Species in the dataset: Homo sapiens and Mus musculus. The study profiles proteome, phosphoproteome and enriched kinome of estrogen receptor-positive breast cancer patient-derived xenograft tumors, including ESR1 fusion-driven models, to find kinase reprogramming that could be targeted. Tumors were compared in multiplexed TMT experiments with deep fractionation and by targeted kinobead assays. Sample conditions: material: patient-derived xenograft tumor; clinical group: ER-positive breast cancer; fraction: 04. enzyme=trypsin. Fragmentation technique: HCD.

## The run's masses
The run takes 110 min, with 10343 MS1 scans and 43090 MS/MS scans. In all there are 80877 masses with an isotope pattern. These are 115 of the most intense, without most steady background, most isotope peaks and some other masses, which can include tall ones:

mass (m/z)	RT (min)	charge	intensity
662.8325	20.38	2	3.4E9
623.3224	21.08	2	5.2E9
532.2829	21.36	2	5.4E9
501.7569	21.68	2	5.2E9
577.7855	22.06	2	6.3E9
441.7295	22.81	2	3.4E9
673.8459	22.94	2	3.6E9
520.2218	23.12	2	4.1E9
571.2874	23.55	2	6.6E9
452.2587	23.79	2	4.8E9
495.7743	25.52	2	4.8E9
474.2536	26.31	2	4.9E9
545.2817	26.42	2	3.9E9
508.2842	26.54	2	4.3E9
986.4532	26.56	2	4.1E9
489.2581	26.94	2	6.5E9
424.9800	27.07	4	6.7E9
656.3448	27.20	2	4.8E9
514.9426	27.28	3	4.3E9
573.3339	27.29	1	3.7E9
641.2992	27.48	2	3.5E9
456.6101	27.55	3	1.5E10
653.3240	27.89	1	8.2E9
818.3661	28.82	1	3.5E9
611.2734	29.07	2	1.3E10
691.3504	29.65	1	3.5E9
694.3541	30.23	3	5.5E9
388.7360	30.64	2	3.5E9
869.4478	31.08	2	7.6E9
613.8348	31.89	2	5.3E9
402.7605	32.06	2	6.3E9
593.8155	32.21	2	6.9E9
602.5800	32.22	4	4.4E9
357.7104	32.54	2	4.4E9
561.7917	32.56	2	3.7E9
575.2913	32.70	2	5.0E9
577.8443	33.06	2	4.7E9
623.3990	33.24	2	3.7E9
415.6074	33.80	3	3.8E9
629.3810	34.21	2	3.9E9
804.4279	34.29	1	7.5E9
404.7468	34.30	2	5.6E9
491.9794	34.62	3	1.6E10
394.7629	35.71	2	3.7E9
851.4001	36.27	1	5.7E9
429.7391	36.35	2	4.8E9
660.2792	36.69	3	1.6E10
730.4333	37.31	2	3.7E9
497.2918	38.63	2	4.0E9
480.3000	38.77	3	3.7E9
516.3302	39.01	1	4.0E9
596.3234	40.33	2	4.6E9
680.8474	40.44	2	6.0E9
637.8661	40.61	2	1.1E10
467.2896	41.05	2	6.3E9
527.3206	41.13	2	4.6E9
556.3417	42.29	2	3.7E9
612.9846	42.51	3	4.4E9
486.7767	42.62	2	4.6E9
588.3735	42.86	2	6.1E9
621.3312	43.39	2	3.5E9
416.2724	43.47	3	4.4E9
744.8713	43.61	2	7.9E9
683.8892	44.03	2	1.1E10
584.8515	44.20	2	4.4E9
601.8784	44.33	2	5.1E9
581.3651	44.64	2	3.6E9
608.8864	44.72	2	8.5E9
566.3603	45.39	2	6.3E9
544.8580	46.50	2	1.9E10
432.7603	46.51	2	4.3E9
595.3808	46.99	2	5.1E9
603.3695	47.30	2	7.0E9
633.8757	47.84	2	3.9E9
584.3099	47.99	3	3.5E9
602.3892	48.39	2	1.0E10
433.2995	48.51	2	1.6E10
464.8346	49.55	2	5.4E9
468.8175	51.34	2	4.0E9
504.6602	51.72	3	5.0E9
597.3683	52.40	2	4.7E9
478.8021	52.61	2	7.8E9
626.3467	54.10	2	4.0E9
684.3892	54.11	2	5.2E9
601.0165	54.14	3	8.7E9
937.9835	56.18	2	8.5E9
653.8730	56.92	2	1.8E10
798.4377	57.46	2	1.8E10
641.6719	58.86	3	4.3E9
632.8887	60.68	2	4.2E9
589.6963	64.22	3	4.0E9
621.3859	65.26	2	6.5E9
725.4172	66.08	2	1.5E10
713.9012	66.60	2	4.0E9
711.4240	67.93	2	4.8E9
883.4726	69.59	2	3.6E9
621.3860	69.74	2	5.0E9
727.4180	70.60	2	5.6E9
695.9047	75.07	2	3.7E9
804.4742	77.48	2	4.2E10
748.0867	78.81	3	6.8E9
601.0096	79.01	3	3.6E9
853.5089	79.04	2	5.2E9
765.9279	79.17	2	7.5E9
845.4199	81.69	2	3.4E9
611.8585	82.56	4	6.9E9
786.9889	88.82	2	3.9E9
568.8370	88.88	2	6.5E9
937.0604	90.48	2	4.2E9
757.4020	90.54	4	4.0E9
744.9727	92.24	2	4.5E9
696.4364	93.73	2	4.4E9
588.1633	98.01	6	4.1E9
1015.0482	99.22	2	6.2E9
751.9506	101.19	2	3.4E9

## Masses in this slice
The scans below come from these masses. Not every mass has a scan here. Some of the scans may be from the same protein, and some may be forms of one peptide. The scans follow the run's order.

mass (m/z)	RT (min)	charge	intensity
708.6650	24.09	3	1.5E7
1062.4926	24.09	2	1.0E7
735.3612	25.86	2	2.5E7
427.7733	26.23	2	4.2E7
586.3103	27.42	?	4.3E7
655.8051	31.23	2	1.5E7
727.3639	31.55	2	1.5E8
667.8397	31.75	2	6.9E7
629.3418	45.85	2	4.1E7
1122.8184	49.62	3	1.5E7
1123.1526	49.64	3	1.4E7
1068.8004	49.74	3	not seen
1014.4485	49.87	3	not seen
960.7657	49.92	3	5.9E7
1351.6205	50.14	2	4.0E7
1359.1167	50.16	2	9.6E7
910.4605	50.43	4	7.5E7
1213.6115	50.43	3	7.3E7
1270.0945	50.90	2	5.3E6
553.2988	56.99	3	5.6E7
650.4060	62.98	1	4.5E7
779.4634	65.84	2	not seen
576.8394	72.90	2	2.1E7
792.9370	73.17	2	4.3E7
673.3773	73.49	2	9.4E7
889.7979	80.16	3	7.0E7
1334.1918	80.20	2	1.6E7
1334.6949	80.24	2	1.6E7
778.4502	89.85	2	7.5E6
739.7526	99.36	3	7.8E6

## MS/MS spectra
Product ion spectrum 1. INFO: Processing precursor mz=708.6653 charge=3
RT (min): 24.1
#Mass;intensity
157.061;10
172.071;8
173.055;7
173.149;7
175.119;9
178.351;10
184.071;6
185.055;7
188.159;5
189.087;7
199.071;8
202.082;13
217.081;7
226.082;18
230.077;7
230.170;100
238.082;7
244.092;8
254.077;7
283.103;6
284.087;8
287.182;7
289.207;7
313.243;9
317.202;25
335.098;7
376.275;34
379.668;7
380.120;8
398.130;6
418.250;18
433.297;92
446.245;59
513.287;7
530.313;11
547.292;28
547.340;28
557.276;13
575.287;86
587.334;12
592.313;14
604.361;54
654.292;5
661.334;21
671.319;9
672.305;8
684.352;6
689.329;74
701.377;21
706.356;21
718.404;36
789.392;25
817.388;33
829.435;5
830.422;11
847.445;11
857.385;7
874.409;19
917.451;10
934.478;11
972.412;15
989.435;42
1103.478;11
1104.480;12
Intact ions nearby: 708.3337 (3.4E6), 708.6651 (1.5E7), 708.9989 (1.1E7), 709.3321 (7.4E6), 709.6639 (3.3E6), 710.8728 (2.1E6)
Candidate peptides:
#1 [+229.1629]-SEENQGDNSSENGNGK[+229.1629] - 99%
Source protein: Cytoplasmic polyadenylation element-binding protein 4 (CPEB4, Q17RY0, Homo sapiens)
Explained peaks:
ion	m/z
y1 +K[+229.1629]	376.275
y2 +G	433.297
y3 +N	547.340
y4 +G	604.361
y5 +N	718.404
y6 +E	847.445
y7 +S	934.478
b1 +[+229.1629]-S	317.202
b2 +E	446.245
b3 +E	575.287
b4 +N	689.329
b5 +Q	817.388
b6 +G	874.409
b7 +D	989.435
b8 +N	1103.478
y3-NH3	530.313
y4-NH3	587.334
y5-NH3	701.377
y6-H2O	829.435
y6-NH3	830.422
y7-NH3	917.451
b3-H2O	557.276
b4-H2O	671.319
b4-NH3	672.305
b6-NH3	857.385
b7-NH3	972.412
a1	289.207
a2	418.250
a3	547.292
a4	661.334
a5	789.392
NG internal	172.071
GD internal	173.055
NS-H2O internal	184.071
SE-CO internal	189.087
SE-H2O internal	199.071
NS internal	202.082
SE internal	217.081
EN-H2O internal	226.082
DN internal	230.077
EN internal	244.092
whole tag	230.170
b8 isotope	1104.480

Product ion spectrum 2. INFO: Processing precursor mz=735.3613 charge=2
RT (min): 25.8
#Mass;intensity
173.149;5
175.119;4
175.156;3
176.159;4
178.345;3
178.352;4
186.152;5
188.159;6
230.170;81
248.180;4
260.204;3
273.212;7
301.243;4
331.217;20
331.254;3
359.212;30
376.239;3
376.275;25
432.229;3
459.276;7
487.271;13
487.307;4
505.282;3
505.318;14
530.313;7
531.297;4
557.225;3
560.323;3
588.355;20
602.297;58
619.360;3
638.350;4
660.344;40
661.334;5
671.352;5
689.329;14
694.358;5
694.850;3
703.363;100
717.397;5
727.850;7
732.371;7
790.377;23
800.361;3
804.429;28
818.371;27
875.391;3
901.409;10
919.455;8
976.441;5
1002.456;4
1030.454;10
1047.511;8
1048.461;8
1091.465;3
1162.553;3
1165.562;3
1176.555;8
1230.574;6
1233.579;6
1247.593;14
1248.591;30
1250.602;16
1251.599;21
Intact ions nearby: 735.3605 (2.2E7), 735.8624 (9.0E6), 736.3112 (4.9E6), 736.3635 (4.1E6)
Candidate peptides:
#1 [+229.1629]-EQDSEM[+15.9949]EK[+229.1629] - 99%
Source protein: Nuclear autoantigenic sperm protein (NASP, P49321, Homo sapiens)
Explained peaks:
ion	m/z
y1 +K[+229.1629]	376.275
y2 +E	505.318
b1 +[+229.1629]-E	359.212
b2 +Q	487.271
b3 +D	602.297
b4 +S	689.329
b5 +E	818.371
y2-H2O	487.307
y3-CH4SO	588.355
y4-CH4SO	717.397
y5-CH4SO	804.429
y6-CH4SO	919.455
y7-CH4SO	1047.511
b5-H2O	800.361
b6-CH4SO	901.409
b7-CH4SO	1030.454
a1	331.217
a2	459.276
a4	661.334
a5	790.377
precursor-CH4SO++	703.363
whole tag	230.170

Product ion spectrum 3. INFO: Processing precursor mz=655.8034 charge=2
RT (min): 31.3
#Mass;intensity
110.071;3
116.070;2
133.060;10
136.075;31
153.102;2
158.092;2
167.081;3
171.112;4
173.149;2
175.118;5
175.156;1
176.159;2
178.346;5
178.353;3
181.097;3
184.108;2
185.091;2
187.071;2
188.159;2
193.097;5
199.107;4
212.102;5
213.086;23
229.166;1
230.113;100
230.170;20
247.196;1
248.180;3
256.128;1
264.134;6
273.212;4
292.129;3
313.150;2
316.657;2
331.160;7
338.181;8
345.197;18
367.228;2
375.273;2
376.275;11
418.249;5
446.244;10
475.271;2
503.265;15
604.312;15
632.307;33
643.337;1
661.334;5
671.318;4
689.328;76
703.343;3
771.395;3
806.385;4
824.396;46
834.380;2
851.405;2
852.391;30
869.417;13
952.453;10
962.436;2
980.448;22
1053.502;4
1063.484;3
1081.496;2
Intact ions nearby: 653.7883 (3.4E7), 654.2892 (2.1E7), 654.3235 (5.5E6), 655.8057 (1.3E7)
Candidate peptides:
#1 [+229.1629]-DTGEGYQTPN - 99%
Source protein: Prolyl endopeptidase-like (PREPL, Q4J6C6, Homo sapiens)
Explained peaks:
ion	m/z
y1 +N	133.060
y2 +P	230.113
y3 +T	331.160
b1 +[+229.1629]-D	345.197
b2 +T	446.244
b3 +G	503.265
b4 +E	632.307
b5 +G	689.328
b6 +Y	852.391
b7 +Q	980.448
b8 +T	1081.496
y2-H2O	212.102
y2-NH3	213.086
y3-H2O	313.150
b5-H2O	671.318
b6-H2O	834.380
b7-H2O	962.436
b8-H2O	1063.484
a2	418.249
a3	475.271
a4	604.312
a5	661.334
a6	824.396
a7	952.453
a8	1053.502
TP-CO internal	171.112
TP-H2O internal	181.097
GE internal	187.071
TP internal	199.107
YQ-CO internal	264.134
YQ internal	292.129
Y immonium	136.075
whole tag	230.170

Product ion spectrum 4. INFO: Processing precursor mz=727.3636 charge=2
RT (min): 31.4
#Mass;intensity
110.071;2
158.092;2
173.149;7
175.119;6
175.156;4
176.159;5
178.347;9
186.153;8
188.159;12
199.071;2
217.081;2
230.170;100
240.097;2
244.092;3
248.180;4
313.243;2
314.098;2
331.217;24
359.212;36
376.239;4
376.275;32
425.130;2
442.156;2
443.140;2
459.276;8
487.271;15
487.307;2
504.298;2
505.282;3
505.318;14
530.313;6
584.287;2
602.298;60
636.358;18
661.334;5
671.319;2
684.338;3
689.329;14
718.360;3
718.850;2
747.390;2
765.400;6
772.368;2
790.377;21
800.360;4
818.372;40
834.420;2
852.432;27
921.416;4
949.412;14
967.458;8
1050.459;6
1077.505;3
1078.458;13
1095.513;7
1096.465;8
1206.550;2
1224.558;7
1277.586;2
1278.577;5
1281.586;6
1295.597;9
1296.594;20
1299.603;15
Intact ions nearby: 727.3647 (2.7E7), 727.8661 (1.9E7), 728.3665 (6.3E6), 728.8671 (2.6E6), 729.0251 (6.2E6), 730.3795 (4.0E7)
Compared with scan 2, the neutral mass is about 16.00 Da lighter. Shared peaks include scan 2's b1, b2, b3, b4, b5, y1 and y2.
Candidate peptides:
#1 [+229.1629]-EQDSEMEK[+229.1629] - 99%
Source protein: Nuclear autoantigenic sperm protein (NASP, P49321, Homo sapiens)
Explained peaks:
ion	m/z
y1 +K[+229.1629]	376.275
y2 +E	505.318
y3 +M	636.358
y4 +E	765.400
y5 +S	852.432
y6 +D	967.458
y7 +Q	1095.513
b1 +[+229.1629]-E	359.212
b2 +Q	487.271
b3 +D	602.298
b4 +S	689.329
b5 +E	818.372
b6 +M	949.412
b7 +E	1078.458
y2-H2O	487.307
y4-H2O	747.390
y5-H2O	834.420
y7-H2O	1077.505
b3-H2O	584.287
b4-H2O	671.319
b5-H2O	800.360
a1	331.217
a2	459.276
a4	661.334
a5	790.377
a6	921.416
a7	1050.459
precursor-H2O++	718.360
precursor-NH3++	718.850
SE-H2O internal	199.071
SE internal	217.081
QD internal	244.092
whole tag	230.170

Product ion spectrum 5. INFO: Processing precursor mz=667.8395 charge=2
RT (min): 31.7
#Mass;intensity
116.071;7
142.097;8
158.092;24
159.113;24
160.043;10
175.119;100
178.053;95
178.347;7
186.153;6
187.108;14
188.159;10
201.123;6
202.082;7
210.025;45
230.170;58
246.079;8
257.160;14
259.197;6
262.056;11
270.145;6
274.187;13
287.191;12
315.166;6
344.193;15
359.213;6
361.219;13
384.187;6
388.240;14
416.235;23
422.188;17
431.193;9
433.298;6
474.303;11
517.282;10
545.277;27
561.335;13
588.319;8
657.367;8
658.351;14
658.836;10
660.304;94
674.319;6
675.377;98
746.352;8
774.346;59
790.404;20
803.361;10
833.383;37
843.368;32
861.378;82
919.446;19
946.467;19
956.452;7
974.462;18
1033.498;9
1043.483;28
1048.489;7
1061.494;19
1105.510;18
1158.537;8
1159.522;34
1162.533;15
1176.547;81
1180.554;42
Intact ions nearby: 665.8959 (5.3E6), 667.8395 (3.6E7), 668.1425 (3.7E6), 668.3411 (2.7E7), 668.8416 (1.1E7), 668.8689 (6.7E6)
Candidate peptides:
#1 [+229.1629]-GEEDNSLSVR - 99%
Source protein: CD82 antigen (CD82, P27701, Homo sapiens)
Explained peaks:
ion	m/z
y1 +R	175.119
y2 +V	274.187
y3 +S	361.219
y4 +L	474.303
y5 +S	561.335
y6 +N	675.377
y7 +D	790.404
y8 +E	919.446
y9 +E	1048.489
b1 +[+229.1629]-G	287.191
b2 +E	416.235
b3 +E	545.277
b4 +D	660.304
b5 +N	774.346
b6 +S	861.378
b7 +L	974.462
b8 +S	1061.494
y1-NH3	158.092
y2-NH3	257.160
y3-NH3	344.193
y6-H2O	657.367
y6-NH3	658.351
b6-H2O	843.368
b7-H2O	956.452
b8-H2O	1043.483
a1	259.197
a2	388.240
a3	517.282
a5	746.352
a6	833.383
a7	946.467
a8	1033.498
precursor-H2O++	658.836
SV-CO internal	159.113
SV internal	187.108
SL internal	201.123
NS internal	202.082
NSL internal	315.166
whole tag	230.170

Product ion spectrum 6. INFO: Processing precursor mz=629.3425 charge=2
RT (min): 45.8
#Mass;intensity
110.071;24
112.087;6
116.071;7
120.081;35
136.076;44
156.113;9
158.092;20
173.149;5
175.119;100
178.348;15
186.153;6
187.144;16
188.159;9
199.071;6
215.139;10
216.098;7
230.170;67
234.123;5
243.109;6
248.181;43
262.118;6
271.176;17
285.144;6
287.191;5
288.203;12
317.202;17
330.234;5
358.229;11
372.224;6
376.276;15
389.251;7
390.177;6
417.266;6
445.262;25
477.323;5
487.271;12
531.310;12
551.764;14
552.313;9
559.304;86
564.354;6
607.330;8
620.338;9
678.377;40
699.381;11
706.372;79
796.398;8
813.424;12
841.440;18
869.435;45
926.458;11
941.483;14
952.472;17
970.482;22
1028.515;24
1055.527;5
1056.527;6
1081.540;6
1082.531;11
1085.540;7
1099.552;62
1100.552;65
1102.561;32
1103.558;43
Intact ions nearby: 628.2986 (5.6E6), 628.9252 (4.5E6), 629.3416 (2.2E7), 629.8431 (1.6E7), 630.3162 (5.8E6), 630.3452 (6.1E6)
Candidate peptides:
#1 [+229.1629]-SQNFYTLR - 99%
Source protein: Immunity-related GTPase family M protein 1 (Irgm1, Q60766, Mus musculus)
Explained peaks:
ion	m/z
y1 +R	175.119
y2 +L	288.203
y3 +T	389.251
y4 +Y	552.313
y5 +F	699.381
y6 +N	813.424
y7 +Q	941.483
b1 +[+229.1629]-S	317.202
b2 +Q	445.262
b3 +N	559.304
b4 +F	706.372
b5 +Y	869.435
b6 +T	970.482
y1-NH3	158.092
y2-NH3	271.176
y3-NH3	372.224
y6-NH3	796.398
b6-H2O	952.472
a2	417.266
a3	531.310
a4	678.377
a5	841.440
precursor-H2O++	620.338
TL-CO internal	187.144
TL internal	215.139
NF-CO internal	234.123
QN internal	243.109
NF internal	262.118
QNF internal	390.177
R-NH3 immonium	112.087
F immonium	120.081
Y immonium	136.076
whole tag	230.170

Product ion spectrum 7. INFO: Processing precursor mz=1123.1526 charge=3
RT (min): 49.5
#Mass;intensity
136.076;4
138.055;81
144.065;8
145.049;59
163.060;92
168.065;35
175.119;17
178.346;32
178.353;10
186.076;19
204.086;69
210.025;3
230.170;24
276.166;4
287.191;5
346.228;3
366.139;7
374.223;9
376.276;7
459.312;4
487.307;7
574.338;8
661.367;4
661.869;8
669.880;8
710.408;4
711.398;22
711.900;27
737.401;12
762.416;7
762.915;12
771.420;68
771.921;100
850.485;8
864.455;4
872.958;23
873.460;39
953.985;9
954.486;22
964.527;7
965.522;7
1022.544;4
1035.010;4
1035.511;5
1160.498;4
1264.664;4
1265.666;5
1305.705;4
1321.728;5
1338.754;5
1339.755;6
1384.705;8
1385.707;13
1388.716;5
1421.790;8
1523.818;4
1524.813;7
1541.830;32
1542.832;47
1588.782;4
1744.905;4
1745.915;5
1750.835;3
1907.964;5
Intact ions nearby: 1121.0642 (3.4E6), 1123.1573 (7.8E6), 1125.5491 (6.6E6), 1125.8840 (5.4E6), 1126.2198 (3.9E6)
Candidate peptides:
#1 [+229.1629]-GSLSYLN[+2026.6870]VTR isolated at M+2 - 90%
Source protein: Cathepsin D (CTSD, P07339, Homo sapiens)
Explained peaks:
ion	m/z
y1 +R	175.119
y2 +T	276.166
b1 +[+229.1629]-G	287.191
b2 +S	374.223
b3 +L	487.307
b4 +S	574.338
b5 +Y	737.401
b6 +L	850.485
b7 +N	964.527
a2	346.228
a3	459.312
oxonium HexNAc fragment	138.055
oxonium HexNAc fragment	144.065
oxonium HexNAc-2H2O	168.065
oxonium HexNAc-H2O	186.076
oxonium HexNAc	204.086
oxonium HexHexNAc	366.139
Y0++	669.880
Y1++	771.420
Y2++	872.958
Y3++	953.985
Y4++	1035.010
Y0	1338.754
Y1	1541.830
Y2	1744.905
Y immonium	136.076
whole tag	230.170
Y1++ isotope	771.921
Y2++ isotope	873.460
Y3++ isotope	954.486
b7 isotope	965.522
Y4++ isotope	1035.511
Y0 isotope	1339.755
Y1 isotope	1542.832
Y2 isotope	1745.915

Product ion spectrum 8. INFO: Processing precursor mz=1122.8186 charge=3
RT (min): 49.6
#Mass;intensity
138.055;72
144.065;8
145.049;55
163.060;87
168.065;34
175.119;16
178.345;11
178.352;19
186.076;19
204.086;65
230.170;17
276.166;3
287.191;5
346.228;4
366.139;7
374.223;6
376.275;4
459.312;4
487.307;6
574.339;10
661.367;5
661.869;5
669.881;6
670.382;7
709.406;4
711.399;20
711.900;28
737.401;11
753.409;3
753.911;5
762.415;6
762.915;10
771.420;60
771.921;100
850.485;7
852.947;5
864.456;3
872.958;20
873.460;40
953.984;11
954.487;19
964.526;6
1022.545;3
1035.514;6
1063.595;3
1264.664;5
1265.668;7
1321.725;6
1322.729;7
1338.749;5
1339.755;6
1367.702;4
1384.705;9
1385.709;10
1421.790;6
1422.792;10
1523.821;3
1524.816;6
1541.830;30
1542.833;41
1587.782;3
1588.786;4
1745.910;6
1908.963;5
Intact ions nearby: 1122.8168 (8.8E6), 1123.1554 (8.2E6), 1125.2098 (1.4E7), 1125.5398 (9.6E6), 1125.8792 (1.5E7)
Candidate peptides:
#1 [+229.1629]-GSLSYLN[+2026.6870]VTR isolated at M+1 - 90%
Source protein: Cathepsin D (CTSD, P07339, Homo sapiens)
Explained peaks:
ion	m/z
y1 +R	175.119
y2 +T	276.166
b1 +[+229.1629]-G	287.191
b2 +S	374.223
b3 +L	487.307
b4 +S	574.339
b5 +Y	737.401
b6 +L	850.485
b7 +N	964.526
b8 +V	1063.595
a2	346.228
a3	459.312
a5	709.406
oxonium HexNAc fragment	138.055
oxonium HexNAc fragment	144.065
oxonium HexNAc-2H2O	168.065
oxonium HexNAc-H2O	186.076
oxonium HexNAc	204.086
oxonium HexHexNAc	366.139
Y0++	669.881
Y1++	771.420
Y2++	872.958
Y3++	953.984
Y0	1338.749
Y1	1541.830
whole tag	230.170
Y0++ isotope	670.382
Y1++ isotope	771.921
Y2++ isotope	873.460
Y3++ isotope	954.487
Y0 isotope	1339.755
Y1 isotope	1542.833

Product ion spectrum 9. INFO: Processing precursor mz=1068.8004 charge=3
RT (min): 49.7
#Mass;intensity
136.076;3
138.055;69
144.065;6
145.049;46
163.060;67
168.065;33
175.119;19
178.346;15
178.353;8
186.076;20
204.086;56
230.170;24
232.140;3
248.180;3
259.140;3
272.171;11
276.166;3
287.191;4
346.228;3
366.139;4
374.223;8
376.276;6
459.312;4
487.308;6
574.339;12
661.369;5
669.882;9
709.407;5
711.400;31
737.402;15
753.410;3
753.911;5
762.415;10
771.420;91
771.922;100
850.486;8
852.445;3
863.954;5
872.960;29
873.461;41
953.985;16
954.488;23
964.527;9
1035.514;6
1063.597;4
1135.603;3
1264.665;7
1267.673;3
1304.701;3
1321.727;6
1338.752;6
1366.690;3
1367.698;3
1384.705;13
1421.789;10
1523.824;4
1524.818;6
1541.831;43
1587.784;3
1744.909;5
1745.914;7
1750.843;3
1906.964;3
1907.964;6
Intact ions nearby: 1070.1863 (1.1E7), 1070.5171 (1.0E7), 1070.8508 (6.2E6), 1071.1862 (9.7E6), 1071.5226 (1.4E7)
Candidate peptides:
#1 [+229.1629]-GSLSYLN[+1864.6342]VTR isolated at M+1 - 90%
Source protein: Cathepsin D (CTSD, P07339, Homo sapiens)
Explained peaks:
ion	m/z
y1 +R	175.119
y2 +T	276.166
b1 +[+229.1629]-G	287.191
b2 +S	374.223
b3 +L	487.308
b4 +S	574.339
b5 +Y	737.402
b6 +L	850.486
b7 +N	964.527
b8 +V	1063.597
y2-NH3	259.140
a2	346.228
a3	459.312
a5	709.407
oxonium HexNAc fragment	138.055
oxonium HexNAc fragment	144.065
oxonium HexNAc-2H2O	168.065
oxonium HexNAc-H2O	186.076
oxonium HexNAc	204.086
oxonium HexHexNAc	366.139
Y0++	669.882
Y1++	771.420
Y2++	872.960
Y3++	953.985
Y0	1338.752
Y1	1541.831
Y2	1744.909
Y3	1906.964
Y immonium	136.076
whole tag	230.170
Y1++ isotope	771.922
Y2++ isotope	873.461
Y3++ isotope	954.488
Y2 isotope	1745.914
Y3 isotope	1907.964

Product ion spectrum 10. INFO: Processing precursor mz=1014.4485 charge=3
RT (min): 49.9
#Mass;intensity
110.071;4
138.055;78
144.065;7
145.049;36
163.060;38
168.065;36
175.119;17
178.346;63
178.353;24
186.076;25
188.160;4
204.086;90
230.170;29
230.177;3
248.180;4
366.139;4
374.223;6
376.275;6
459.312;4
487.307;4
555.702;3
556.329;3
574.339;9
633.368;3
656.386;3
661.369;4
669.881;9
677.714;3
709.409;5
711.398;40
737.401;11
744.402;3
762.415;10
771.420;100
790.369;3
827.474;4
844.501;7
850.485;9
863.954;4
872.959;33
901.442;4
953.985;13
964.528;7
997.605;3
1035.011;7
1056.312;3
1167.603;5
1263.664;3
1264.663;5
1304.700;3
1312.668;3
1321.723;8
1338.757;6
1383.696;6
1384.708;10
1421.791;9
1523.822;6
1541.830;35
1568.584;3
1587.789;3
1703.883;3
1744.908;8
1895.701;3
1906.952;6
Candidate peptides:
#1 [+229.1629]-GSLSYLN[+1702.5813]VTR - 90%
Source protein: Cathepsin D (CTSD, P07339, Homo sapiens)
Explained peaks:
ion	m/z
y1 +R	175.119
b2 +[+229.1629]-GS	374.223
b3 +L	487.307
b4 +S	574.339
b5 +Y	737.401
b6 +L	850.485
b7 +N	964.528
b4-H2O	556.329
a3	459.312
a5	709.409
oxonium HexNAc fragment	138.055
oxonium HexNAc fragment	144.065
oxonium HexNAc-2H2O	168.065
oxonium HexNAc-H2O	186.076
oxonium HexNAc	204.086
oxonium HexHexNAc	366.139
Y0++	669.881
Y1++	771.420
Y2++	872.959
Y3++	953.985
Y4++	1035.011
Y0	1338.757
Y1	1541.830
Y2	1744.908
Y3	1906.952
whole tag	230.170

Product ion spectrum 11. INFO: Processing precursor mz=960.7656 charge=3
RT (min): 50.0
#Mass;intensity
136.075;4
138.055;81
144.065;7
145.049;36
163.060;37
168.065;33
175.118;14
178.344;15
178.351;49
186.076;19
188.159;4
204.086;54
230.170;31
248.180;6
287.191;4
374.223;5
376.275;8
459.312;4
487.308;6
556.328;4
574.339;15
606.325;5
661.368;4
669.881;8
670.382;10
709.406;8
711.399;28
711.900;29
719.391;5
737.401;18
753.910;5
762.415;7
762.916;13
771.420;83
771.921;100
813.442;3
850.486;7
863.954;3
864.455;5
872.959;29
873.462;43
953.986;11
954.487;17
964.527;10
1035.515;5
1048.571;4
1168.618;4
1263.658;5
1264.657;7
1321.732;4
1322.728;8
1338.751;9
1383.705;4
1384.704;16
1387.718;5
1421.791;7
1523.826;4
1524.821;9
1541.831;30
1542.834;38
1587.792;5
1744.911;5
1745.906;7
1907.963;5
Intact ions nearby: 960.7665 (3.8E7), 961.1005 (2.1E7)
Candidate peptides:
#1 [+229.1629]-GSLSYLN[+1540.5285]VTR isolated at M+1 - 90%
Source protein: Cathepsin D (CTSD, P07339, Homo sapiens)
Explained peaks:
ion	m/z
y1 +R	175.118
b1 +[+229.1629]-G	287.191
b2 +S	374.223
b3 +L	487.308
b4 +S	574.339
b5 +Y	737.401
b6 +L	850.486
b7 +N	964.527
b4-H2O	556.328
b5-H2O	719.391
a3	459.312
a5	709.406
oxonium HexNAc fragment	138.055
oxonium HexNAc fragment	144.065
oxonium HexNAc-2H2O	168.065
oxonium HexNAc-H2O	186.076
oxonium HexNAc	204.086
Y0++	669.881
Y1++	771.420
Y2++	872.959
Y3++	953.986
Y0	1338.751
Y1	1541.831
Y2	1744.911
Y immonium	136.075
whole tag	230.170
Y0++ isotope	670.382
Y1++ isotope	771.921
Y2++ isotope	873.462
Y3++ isotope	954.487
Y1 isotope	1542.834
Y2 isotope	1745.906

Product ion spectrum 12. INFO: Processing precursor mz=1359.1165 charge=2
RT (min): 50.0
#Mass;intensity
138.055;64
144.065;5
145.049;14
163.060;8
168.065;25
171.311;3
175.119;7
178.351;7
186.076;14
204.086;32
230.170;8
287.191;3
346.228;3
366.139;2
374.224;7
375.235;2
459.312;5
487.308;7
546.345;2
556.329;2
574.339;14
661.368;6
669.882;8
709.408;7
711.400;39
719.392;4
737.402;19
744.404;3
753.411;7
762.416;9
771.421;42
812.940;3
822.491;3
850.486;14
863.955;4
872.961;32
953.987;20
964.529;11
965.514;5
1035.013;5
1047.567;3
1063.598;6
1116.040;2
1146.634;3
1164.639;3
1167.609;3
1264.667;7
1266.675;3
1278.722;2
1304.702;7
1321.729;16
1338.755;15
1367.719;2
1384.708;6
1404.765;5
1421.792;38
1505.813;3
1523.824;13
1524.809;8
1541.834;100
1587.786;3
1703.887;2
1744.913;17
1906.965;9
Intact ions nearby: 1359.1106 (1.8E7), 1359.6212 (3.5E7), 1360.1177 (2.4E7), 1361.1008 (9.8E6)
Candidate peptides:
#1 [+229.1629]-GSLSYLN[+1378.4757]VTR - 90%
Source protein: Cathepsin D (CTSD, P07339, Homo sapiens)
Explained peaks:
ion	m/z
y1 +R	175.119
y3 +VT	375.235
b1 +[+229.1629]-G	287.191
b2 +S	374.224
b3 +L	487.308
b4 +S	574.339
b5 +Y	737.402
b6 +L	850.486
b7 +N	964.529
b8 +V	1063.598
b9 +T	1164.639
b4-H2O	556.329
b5-H2O	719.392
b9-H2O	1146.634
a2	346.228
a3	459.312
a4	546.345
a5	709.408
a6	822.491
oxonium HexNAc fragment	138.055
oxonium HexNAc fragment	144.065
oxonium HexNAc-2H2O	168.065
oxonium HexNAc-H2O	186.076
oxonium HexNAc	204.086
oxonium HexHexNAc	366.139
Y0++	669.882
Y1++	771.421
Y2++	872.961
Y3++	953.987
Y4++	1035.013
Y5++	1116.040
Y0	1338.755
Y1	1541.834
Y2	1744.913
Y3	1906.965
whole tag	230.170

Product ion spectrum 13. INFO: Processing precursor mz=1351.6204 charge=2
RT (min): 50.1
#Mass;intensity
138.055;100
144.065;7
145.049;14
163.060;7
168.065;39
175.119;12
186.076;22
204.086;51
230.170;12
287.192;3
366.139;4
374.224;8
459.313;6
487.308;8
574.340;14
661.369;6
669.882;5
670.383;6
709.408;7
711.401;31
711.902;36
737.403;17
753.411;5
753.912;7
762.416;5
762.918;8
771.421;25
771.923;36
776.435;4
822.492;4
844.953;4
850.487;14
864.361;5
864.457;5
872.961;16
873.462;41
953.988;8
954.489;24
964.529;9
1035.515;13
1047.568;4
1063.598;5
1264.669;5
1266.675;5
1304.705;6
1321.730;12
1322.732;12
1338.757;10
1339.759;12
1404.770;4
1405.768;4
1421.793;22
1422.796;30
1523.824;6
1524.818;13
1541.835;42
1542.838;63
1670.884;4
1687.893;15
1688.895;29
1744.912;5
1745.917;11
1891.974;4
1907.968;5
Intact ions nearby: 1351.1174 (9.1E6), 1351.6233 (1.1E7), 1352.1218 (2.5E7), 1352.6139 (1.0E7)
Candidate peptides:
#1 [+229.1629]-GSLSYLN[+1362.4808]VTR isolated at M+1 - 90%
Source protein: Cathepsin D (CTSD, P07339, Homo sapiens)
Explained peaks:
ion	m/z
y1 +R	175.119
b1 +[+229.1629]-G	287.192
b2 +S	374.224
b3 +L	487.308
b4 +S	574.340
b5 +Y	737.403
b6 +L	850.487
b7 +N	964.529
b8 +V	1063.598
a3	459.313
a5	709.408
a6	822.492
oxonium HexNAc fragment	138.055
oxonium HexNAc fragment	144.065
oxonium HexNAc-2H2O	168.065
oxonium HexNAc-H2O	186.076
oxonium HexNAc	204.086
oxonium HexHexNAc	366.139
Y0++	669.882
Y1++	771.421
Y2++	872.961
Y3++	953.988
Y0	1338.757
Y1	1541.835
Y1+Fuc	1687.893
Y2	1744.912
whole tag	230.170
Y0++ isotope	670.383
Y1++ isotope	771.923
Y2++ isotope	873.462
Y3++ isotope	954.489
Y0 isotope	1339.759
Y1 isotope	1542.838
Y1+Fuc isotope	1688.895
Y2 isotope	1745.917

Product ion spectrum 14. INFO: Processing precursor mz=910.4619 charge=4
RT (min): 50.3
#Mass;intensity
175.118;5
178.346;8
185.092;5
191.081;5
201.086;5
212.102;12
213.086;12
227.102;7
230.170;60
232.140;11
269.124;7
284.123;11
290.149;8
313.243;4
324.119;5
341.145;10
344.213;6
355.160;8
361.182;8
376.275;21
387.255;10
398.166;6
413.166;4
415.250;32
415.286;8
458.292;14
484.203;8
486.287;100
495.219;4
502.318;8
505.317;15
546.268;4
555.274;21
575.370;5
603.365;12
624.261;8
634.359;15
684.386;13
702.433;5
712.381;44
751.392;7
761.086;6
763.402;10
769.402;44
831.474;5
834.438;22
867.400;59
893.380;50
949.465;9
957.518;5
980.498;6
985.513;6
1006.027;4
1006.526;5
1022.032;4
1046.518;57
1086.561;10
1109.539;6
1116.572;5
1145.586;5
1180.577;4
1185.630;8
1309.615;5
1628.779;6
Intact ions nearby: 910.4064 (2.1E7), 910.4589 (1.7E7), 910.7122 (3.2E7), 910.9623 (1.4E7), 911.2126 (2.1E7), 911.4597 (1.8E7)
Candidate peptides:
#1 [+229.1629]-GGAAPEGPNEAEVTSGK[+229.1629]PEQEVPDAEEEK[+229.1629] - 99%
Source protein: Nuclear autoantigenic sperm protein (NASP, P49321, Homo sapiens)
Explained peaks:
ion	m/z
y1 +K[+229.1629]	376.275
y2 +E	505.317
y3 +E	634.359
y4 +E	763.402
y5 +A	834.438
y6 +D	949.465
y7 +P	1046.518
y8 +V	1145.586
y12	1628.779
y14++ +GK[+229.1629]	1022.032
b2 +[+229.1629]-GG	344.213
b3 +A	415.250
b4 +A	486.287
b6 +PE	712.381
b7 +G	769.402
b9 +PN	980.498
b10 +E	1109.539
b11 +A	1180.577
b12 +E	1309.615
b17++	1006.027
b7-H2O	751.392
a3	387.255
a4	458.292
a6	684.386
PD-CO internal	185.092
EA internal	201.086
PN internal	212.102
PD internal	213.086
PE internal	227.102
GPN internal	269.124
PEG internal	284.123
PNE internal	341.145
PEQ internal	355.160
EGPN internal	398.166
PDAE internal	413.166
GK[+229.1629] internal	415.286
PEQE internal	484.203
PEGPN internal	495.219
SGK[+229.1629] internal	502.318
TSGK[+229.1629] internal	603.365
PEGPNE internal	624.261
whole tag	230.170
b17++ isotope	1006.526

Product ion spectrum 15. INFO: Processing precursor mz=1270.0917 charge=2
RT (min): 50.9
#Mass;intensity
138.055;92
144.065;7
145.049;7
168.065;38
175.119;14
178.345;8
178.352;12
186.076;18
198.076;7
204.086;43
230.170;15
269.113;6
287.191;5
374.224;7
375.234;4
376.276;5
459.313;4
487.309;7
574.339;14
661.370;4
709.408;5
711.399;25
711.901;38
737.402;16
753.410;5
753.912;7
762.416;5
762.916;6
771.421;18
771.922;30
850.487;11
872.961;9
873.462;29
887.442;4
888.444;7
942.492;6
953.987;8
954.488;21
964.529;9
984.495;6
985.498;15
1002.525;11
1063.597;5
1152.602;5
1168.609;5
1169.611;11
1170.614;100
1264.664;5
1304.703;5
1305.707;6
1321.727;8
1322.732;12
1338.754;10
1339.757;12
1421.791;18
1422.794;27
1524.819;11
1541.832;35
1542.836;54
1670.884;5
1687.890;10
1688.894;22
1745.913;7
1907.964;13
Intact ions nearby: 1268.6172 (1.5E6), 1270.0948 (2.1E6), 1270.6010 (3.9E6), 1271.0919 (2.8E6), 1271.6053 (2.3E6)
Candidate peptides:
#1 [+229.1629]-GSLSYLN[+1200.4280]VTR - 90%
Source protein: Cathepsin D (CTSD, P07339, Homo sapiens)
Explained peaks:
ion	m/z
y1 +R	175.119
y3 +VT	375.234
b1 +[+229.1629]-G	287.191
b2 +S	374.224
b3 +L	487.309
b4 +S	574.339
b5 +Y	737.402
b6 +L	850.487
b7 +N	964.529
b8 +V	1063.597
a3	459.313
a5	709.408
oxonium HexNAc fragment	138.055
oxonium HexNAc fragment	144.065
oxonium HexNAc-2H2O	168.065
oxonium HexNAc-H2O	186.076
oxonium HexNAc	204.086
Y1++	771.421
Y2++	872.961
Y3++	953.987
Y0	1338.754
Y1	1541.832
Y1+Fuc	1687.890
whole tag	230.170
Y1++ isotope	771.922
Y0 isotope	1339.757
Y1 isotope	1542.836

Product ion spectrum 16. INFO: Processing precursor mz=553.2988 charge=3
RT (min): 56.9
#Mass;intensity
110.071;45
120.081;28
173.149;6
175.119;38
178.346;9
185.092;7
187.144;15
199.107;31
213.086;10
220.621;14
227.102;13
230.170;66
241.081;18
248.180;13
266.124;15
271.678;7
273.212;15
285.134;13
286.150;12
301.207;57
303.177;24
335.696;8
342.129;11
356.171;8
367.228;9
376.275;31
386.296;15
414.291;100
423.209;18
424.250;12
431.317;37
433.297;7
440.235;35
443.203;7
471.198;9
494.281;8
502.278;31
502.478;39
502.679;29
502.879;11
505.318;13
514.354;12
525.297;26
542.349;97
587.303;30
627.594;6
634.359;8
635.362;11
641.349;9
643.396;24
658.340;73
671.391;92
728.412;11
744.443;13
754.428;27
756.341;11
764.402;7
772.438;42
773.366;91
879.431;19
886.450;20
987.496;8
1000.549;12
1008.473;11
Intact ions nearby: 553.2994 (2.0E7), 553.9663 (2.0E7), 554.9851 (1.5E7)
Candidate peptides:
#1 [+229.1629]-ALQETIDAFHQR - 99%
Source protein: FYVE, RhoGEF and PH domain-containing protein 4 (FGD4, Q96M96, Homo sapiens)
Explained peaks:
ion	m/z
y1 +R	175.119
y2 +Q	303.177
y3 +H	440.235
y3++	220.621
y4 +F	587.303
y5 +A	658.340
y6 +D	773.366
y7 +I	886.450
y8 +T	987.496
b1 +[+229.1629]-A	301.207
b2 +L	414.291
b3 +Q	542.349
b4 +E	671.391
b5 +T	772.438
b7 +ID	1000.549
y2-NH3	286.150
y3-NH3	423.209
y6-NH3	756.341
b5-H2O	754.428
a1	273.212
a2	386.296
a3	514.354
a4	643.396
a5	744.443
HQ internal	266.124
FH internal	285.134
AFH internal	356.171
DAFH internal	471.198
H immonium	110.071
F immonium	120.081
whole tag	230.170

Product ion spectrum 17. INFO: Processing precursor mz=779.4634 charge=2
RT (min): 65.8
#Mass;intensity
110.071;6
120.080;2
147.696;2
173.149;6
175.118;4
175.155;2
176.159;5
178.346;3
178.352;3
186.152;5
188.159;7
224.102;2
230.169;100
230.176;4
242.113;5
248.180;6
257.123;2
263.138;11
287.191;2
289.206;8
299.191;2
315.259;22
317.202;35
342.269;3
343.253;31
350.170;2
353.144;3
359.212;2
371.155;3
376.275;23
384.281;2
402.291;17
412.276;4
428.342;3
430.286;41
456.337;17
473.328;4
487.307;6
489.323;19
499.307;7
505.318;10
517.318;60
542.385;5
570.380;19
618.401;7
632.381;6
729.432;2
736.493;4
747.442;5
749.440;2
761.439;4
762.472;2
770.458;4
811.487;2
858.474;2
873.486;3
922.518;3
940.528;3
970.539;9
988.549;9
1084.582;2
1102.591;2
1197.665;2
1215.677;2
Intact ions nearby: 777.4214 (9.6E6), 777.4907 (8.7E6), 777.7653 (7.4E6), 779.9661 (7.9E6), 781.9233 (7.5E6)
Candidate peptides:
#1 [+229.1629]-LGSGPAIDLEK[+229.1629] - 90%
Source protein: BEN domain-containing protein 5 (BEND5, Q7L4P6, Homo sapiens)
Explained peaks:
ion	m/z
y1 +K[+229.1629]	376.275
y2 +E	505.318
y3 +L	618.401
y10	1215.677
b1 +[+229.1629]-L	343.253
b3 +GS	487.307
b8	940.528
y10-H2O	1197.665
b8-H2O	922.518
a1	315.259
precursor-H2O++	770.458
whole tag	230.169

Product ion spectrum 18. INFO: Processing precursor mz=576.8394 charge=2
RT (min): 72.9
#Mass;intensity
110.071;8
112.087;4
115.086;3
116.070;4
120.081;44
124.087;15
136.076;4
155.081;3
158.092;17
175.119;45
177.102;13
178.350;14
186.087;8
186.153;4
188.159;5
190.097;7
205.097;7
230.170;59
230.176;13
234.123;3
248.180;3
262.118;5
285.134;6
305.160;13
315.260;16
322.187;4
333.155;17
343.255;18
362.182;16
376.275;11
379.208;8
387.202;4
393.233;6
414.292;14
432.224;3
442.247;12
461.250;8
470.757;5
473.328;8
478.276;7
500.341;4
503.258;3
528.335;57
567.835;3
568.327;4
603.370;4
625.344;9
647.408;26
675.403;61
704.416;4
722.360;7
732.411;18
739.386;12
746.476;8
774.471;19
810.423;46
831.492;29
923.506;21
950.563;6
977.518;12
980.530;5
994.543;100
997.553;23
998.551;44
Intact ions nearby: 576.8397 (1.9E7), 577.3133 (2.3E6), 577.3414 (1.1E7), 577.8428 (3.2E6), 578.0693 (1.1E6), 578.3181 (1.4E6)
Candidate peptides:
#1 [+229.1629]-IANFVGFR - 99%
Source protein: Angiotensinogen (Agt, P11859, Mus musculus)
Explained peaks:
ion	m/z
y1 +R	175.119
y2 +F	322.187
y3 +G	379.208
y4 +V	478.276
y5 +F	625.344
y6 +N	739.386
y7 +A	810.423
b1 +[+229.1629]-I	343.255
b2 +A	414.292
b3 +N	528.335
b4 +F	675.403
b5 +V	774.471
b6 +G	831.492
y1-NH3	158.092
y2-NH3	305.160
y3-NH3	362.182
y4-NH3	461.250
y6-NH3	722.360
a1	315.260
a3	500.341
a4	647.408
a5	746.476
precursor-H2O++	567.835
precursor-NH3++	568.327
GF-CO internal	177.102
AN internal	186.087
GF internal	205.097
NF-CO internal	234.123
NF internal	262.118
ANF internal	333.155
ANFV internal	432.224
R-NH3 immonium	112.087
F immonium	120.081
whole tag	230.170

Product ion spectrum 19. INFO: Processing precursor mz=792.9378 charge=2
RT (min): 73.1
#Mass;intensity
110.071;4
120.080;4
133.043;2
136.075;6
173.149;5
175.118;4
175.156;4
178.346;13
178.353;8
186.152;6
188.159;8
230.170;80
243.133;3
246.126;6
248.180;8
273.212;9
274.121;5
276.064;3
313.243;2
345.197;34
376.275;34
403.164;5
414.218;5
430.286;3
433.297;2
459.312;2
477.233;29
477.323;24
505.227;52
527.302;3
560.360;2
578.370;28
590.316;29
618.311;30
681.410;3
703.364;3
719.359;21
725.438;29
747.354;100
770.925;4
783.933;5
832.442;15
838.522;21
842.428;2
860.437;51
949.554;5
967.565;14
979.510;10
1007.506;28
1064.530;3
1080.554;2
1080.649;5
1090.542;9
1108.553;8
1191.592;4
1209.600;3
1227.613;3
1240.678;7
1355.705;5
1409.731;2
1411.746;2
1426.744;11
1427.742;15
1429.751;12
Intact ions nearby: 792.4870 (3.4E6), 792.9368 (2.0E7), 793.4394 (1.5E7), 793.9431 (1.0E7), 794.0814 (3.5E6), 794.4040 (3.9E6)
Candidate peptides:
#1 [+229.1629]-DC[+57.0215]IELFTTK[+229.1629] - 99%
Source protein: Ubiquitin carboxyl-terminal hydrolase 15 (USP15, Q9Y4E8, Homo sapiens)
Explained peaks:
ion	m/z
y1 +K[+229.1629]	376.275
y2 +T	477.323
y3 +T	578.370
y4 +F	725.438
y5 +L	838.522
y6 +E	967.565
y7 +I	1080.649
y8 +C[+57.0215]	1240.678
b1 +[+229.1629]-D	345.197
b2 +C[+57.0215]	505.227
b3 +I	618.311
b4 +E	747.354
b5 +L	860.437
b6 +F	1007.506
b7 +T	1108.553
b8 +T	1209.600
y2-H2O	459.312
y3-H2O	560.360
y6-H2O	949.554
b5-H2O	842.428
b7-H2O	1090.542
b8-H2O	1191.592
a2	477.233
a3	590.316
a4	719.359
a5	832.442
a6	979.510
a7	1080.554
precursor-H2O++	783.933
IE internal	243.133
C[+57.0215]I-CO internal	246.126
C[+57.0215]I internal	274.121
C[+57.0215]IE internal	403.164
F immonium	120.080
C(cam) immonium	133.043
whole tag	230.170

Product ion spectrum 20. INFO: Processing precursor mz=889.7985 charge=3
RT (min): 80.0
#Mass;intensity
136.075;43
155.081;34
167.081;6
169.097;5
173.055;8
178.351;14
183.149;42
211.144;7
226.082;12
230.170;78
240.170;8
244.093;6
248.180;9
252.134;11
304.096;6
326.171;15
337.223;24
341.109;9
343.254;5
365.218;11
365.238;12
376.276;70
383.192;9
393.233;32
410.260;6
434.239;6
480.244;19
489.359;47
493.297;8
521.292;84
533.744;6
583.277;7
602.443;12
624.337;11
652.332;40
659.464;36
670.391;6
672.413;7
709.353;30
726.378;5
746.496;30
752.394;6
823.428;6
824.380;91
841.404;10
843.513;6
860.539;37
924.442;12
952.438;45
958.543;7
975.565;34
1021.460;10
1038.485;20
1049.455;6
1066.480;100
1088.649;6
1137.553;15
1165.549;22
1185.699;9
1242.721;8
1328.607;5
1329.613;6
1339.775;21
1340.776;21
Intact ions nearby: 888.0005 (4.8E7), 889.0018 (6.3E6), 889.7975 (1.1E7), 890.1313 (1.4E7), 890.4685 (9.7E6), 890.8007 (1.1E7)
Candidate peptides:
#1 [+229.1629]-YQMGDQNVYPGPIDNSGLLK[+229.1629] - 99%
Source protein: Ubiquitin carboxyl-terminal hydrolase 15 (USP15, Q9Y4E8, Homo sapiens)
Explained peaks:
ion	m/z
y1 +K[+229.1629]	376.276
y2 +L	489.359
y3 +L	602.443
y4 +G	659.464
y5 +S	746.496
y6 +N	860.539
y7 +D	975.565
y8 +I	1088.649
y9 +P	1185.699
y10 +G	1242.721
y11 +P	1339.775
y11++	670.391
b1 +[+229.1629]-Y	393.233
b2 +Q	521.292
b3 +M	652.332
b4 +G	709.353
b5 +D	824.380
b6 +Q	952.438
b7 +N	1066.480
b8 +V	1165.549
b9 +Y	1328.607
y6-NH3	843.513
y7-NH3	958.543
b7-NH3	1049.455
a1	365.238
a2	493.297
a3	624.337
a6	924.442
a7	1038.485
a8	1137.553
PG internal	155.081
GD internal	173.055
PI-CO internal	183.149
PI internal	211.144
DQ internal	244.093
PGP internal	252.134
MGD internal	304.096
PID internal	326.171
PGPI internal	365.218
GPID internal	383.192
PGPID internal	480.244
Y immonium	136.075
whole tag	230.170
b9 isotope	1329.613
y11 isotope	1340.776

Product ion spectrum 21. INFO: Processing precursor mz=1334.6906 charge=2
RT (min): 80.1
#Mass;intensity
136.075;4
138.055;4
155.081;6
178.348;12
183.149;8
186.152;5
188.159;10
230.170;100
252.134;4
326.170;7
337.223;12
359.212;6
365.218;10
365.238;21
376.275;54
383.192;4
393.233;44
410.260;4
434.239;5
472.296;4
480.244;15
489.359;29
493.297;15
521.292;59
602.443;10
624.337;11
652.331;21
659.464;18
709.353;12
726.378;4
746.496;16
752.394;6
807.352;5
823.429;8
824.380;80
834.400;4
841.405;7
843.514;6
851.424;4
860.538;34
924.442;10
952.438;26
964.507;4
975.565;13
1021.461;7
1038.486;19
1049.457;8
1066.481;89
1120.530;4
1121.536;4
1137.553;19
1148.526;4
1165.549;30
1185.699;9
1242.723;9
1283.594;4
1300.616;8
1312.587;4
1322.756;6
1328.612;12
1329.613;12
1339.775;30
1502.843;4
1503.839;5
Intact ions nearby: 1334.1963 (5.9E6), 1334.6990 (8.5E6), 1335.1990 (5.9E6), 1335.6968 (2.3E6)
Candidate peptides:
#1 [+229.1629]-YQMGDQNVYPGPIDNSGLLK[+229.1629] isolated at M+1 - 99%
Source protein: Ubiquitin carboxyl-terminal hydrolase 15 (USP15, Q9Y4E8, Homo sapiens)
Explained peaks:
ion	m/z
y1 +K[+229.1629]	376.275
y2 +L	489.359
y3 +L	602.443
y4 +G	659.464
y5 +S	746.496
y6 +N	860.538
y7 +D	975.565
y9 +PI	1185.699
y10 +G	1242.723
y11 +P	1339.775
y12 +Y	1502.843
b1 +[+229.1629]-Y	393.233
b2 +Q	521.292
b3 +M	652.331
b4 +G	709.353
b5 +D	824.380
b6 +Q	952.438
b7 +N	1066.481
b8 +V	1165.549
b9 +Y	1328.612
y6-NH3	843.514
y11-NH3	1322.756
b5-NH3	807.352
b7-NH3	1049.457
b8-NH3	1148.526
a1	365.238
a2	493.297
a3	624.337
a6	924.442
a7	1038.486
a8	1137.553
a9	1300.616
PG internal	155.081
PGP internal	252.134
PID internal	326.170
PGPI internal	365.218
GPID internal	383.192
PGPID internal	480.244
Y immonium	136.075
whole tag	230.170
b9 isotope	1329.613
y12 isotope	1503.839

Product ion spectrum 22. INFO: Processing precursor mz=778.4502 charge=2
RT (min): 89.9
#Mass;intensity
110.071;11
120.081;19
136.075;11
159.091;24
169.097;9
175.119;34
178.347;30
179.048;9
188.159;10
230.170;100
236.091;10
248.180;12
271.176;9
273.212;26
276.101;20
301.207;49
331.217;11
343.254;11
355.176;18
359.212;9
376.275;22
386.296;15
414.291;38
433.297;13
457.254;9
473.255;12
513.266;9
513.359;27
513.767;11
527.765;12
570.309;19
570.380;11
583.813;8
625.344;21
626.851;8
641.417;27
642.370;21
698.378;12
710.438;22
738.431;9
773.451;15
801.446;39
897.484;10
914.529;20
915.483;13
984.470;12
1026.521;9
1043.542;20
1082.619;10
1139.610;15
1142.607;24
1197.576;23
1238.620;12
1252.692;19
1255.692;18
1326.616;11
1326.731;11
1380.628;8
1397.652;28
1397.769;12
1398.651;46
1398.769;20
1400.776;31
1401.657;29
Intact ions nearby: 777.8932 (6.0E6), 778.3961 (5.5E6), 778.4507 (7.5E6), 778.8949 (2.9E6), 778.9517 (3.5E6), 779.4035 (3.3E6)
Candidate peptides:
#1 [+229.1629]-AIVQC[+57.0215]IPAWLR - 99%
Source protein: Solute carrier family 53 member 1 (XPR1, Q9UBH6, Homo sapiens)
Explained peaks:
ion	m/z
y1 +R	175.119
y5	642.370
y7 +C[+57.0215]I	915.483
y8 +Q	1043.542
y9 +V	1142.607
y10 +I	1255.692
b1 +[+229.1629]-A	301.207
b2 +I	414.291
b3 +V	513.359
b4 +Q	641.417
b5 +C[+57.0215]	801.446
b6 +I	914.529
b8 +PA	1082.619
y2-NH3	271.176
y3-NH3	457.254
y5-NH3	625.344
y6-NH3	738.431
y8-NH3	1026.521
a1	273.212
a2	386.296
a5	773.451
PAW internal	355.176
W immonium	159.091
whole tag	230.170

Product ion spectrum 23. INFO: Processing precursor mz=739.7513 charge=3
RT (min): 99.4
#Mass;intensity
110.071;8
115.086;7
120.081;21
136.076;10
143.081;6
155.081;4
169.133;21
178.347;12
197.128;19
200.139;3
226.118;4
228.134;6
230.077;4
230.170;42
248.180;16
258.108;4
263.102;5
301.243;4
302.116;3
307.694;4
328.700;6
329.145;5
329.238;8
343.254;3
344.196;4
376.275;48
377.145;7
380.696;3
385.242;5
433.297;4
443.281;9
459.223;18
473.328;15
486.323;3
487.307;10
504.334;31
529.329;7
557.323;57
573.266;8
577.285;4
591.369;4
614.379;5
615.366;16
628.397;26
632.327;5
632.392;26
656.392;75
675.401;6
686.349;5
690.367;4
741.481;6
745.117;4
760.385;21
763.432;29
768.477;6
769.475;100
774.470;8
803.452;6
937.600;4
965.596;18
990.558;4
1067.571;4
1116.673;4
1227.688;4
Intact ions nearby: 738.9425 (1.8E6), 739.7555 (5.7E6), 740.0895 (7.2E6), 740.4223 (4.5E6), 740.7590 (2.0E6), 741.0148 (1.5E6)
Candidate peptides:
#1 [+229.1629]-VNNVLPVFDNLMQQK[+229.1629] - 99%
Source protein: Cathepsin D (CTSD, P07339, Homo sapiens)
Explained peaks:
ion	m/z
y1 +K[+229.1629]	376.275
y2 +Q	504.334
y3 +Q	632.392
y4 +M	763.432
y6 +NL	990.558
b1 +[+229.1629]-V	329.238
b2 +N	443.281
b3 +N	557.323
b4 +V	656.392
b5 +L	769.475
b7 +PV	965.596
b9 +FD	1227.688
y2-H2O	486.323
y2-NH3	487.307
y3-H2O	614.379
y3-NH3	615.366
a1	301.243
a3	529.329
a4	628.397
a5	741.481
a7	937.600
PV-CO internal	169.133
PV internal	197.128
NL-CO internal	200.139
NL internal	228.134
DN internal	230.077
FD internal	263.102
PVF internal	344.196
FDN internal	377.145
PVFD internal	459.223
PVFDN internal	573.266
PVFDNL internal	686.349
F immonium	120.081
whole tag	230.170

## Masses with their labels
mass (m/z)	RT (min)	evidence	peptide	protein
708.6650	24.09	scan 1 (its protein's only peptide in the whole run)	[+229.1629]-SEENQGDNSSENGNGK[+229.1629]	CPEB4 (rests on one peptide)
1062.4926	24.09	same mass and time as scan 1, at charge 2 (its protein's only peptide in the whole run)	[+229.1629]-SEENQGDNSSENGNGK[+229.1629]	CPEB4 (rests on one peptide)
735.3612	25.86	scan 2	[+229.1629]-EQDSEM[+15.9949]EK[+229.1629]	NASP
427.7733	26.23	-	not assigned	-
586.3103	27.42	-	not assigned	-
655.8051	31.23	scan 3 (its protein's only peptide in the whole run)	[+229.1629]-DTGEGYQTPN	PREPL (rests on one peptide)
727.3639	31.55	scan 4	[+229.1629]-EQDSEMEK[+229.1629]	NASP
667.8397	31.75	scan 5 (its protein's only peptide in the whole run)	[+229.1629]-GEEDNSLSVR	CD82 (rests on one peptide)
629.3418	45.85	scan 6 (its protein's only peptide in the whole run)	[+229.1629]-SQNFYTLR	Irgm1 (rests on one peptide)
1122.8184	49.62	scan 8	[+229.1629]-GSLSYLN[+2026.6870]VTR isolated at M+1	CTSD
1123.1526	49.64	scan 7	[+229.1629]-GSLSYLN[+2026.6870]VTR isolated at M+2	CTSD
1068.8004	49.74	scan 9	[+229.1629]-GSLSYLN[+1864.6342]VTR isolated at M+1	CTSD
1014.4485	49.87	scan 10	[+229.1629]-GSLSYLN[+1702.5813]VTR	CTSD
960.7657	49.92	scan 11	[+229.1629]-GSLSYLN[+1540.5285]VTR isolated at M+1	CTSD
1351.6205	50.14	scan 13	[+229.1629]-GSLSYLN[+1362.4808]VTR isolated at M+1	CTSD
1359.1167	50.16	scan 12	[+229.1629]-GSLSYLN[+1378.4757]VTR	CTSD
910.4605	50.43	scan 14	[+229.1629]-GGAAPEGPNEAEVTSGK[+229.1629]PEQEVPDAEEEK[+229.1629]	NASP
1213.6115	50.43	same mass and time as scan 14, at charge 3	[+229.1629]-GGAAPEGPNEAEVTSGK[+229.1629]PEQEVPDAEEEK[+229.1629]	NASP
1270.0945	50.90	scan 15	[+229.1629]-GSLSYLN[+1200.4280]VTR	CTSD
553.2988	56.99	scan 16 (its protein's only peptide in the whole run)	[+229.1629]-ALQETIDAFHQR	FGD4 (rests on one peptide)
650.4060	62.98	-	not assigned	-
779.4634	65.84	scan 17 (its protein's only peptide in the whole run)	[+229.1629]-LGSGPAIDLEK[+229.1629]	BEND5 (rests on one peptide)
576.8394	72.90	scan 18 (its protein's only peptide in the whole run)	[+229.1629]-IANFVGFR	Agt (rests on one peptide)
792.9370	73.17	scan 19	[+229.1629]-DC[+57.0215]IELFTTK[+229.1629]	USP15
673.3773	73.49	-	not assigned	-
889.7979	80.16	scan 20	[+229.1629]-YQMGDQNVYPGPIDNSGLLK[+229.1629]	USP15
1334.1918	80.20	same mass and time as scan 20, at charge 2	[+229.1629]-YQMGDQNVYPGPIDNSGLLK[+229.1629]	USP15
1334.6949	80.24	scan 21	[+229.1629]-YQMGDQNVYPGPIDNSGLLK[+229.1629] isolated at M+1	USP15
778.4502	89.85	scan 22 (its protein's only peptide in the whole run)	[+229.1629]-AIVQC[+57.0215]IPAWLR	XPR1 (rests on one peptide)
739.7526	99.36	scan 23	[+229.1629]-VNNVLPVFDNLMQQK[+229.1629]	CTSD

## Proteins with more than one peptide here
- Scans 2, 4 and 14: 2 peptides of Nuclear autoantigenic sperm protein (NASP, P49321, Homo sapiens). These scans cover residues 173-180 and 215-243 of its 788 residues.
- Scans 7, 8, 9, 10, 11, 12, 13, 15 and 23: 2 peptides of Cathepsin D (CTSD, P07339, Homo sapiens). These scans cover residues 208-222 and 257-266 of its 412 residues.
- Scans 19, 20 and 21: 2 peptides of Ubiquitin carboxyl-terminal hydrolase 15 (USP15, Q9Y4E8, Homo sapiens). These scans cover residues 53-72 and 790-798 of its 981 residues.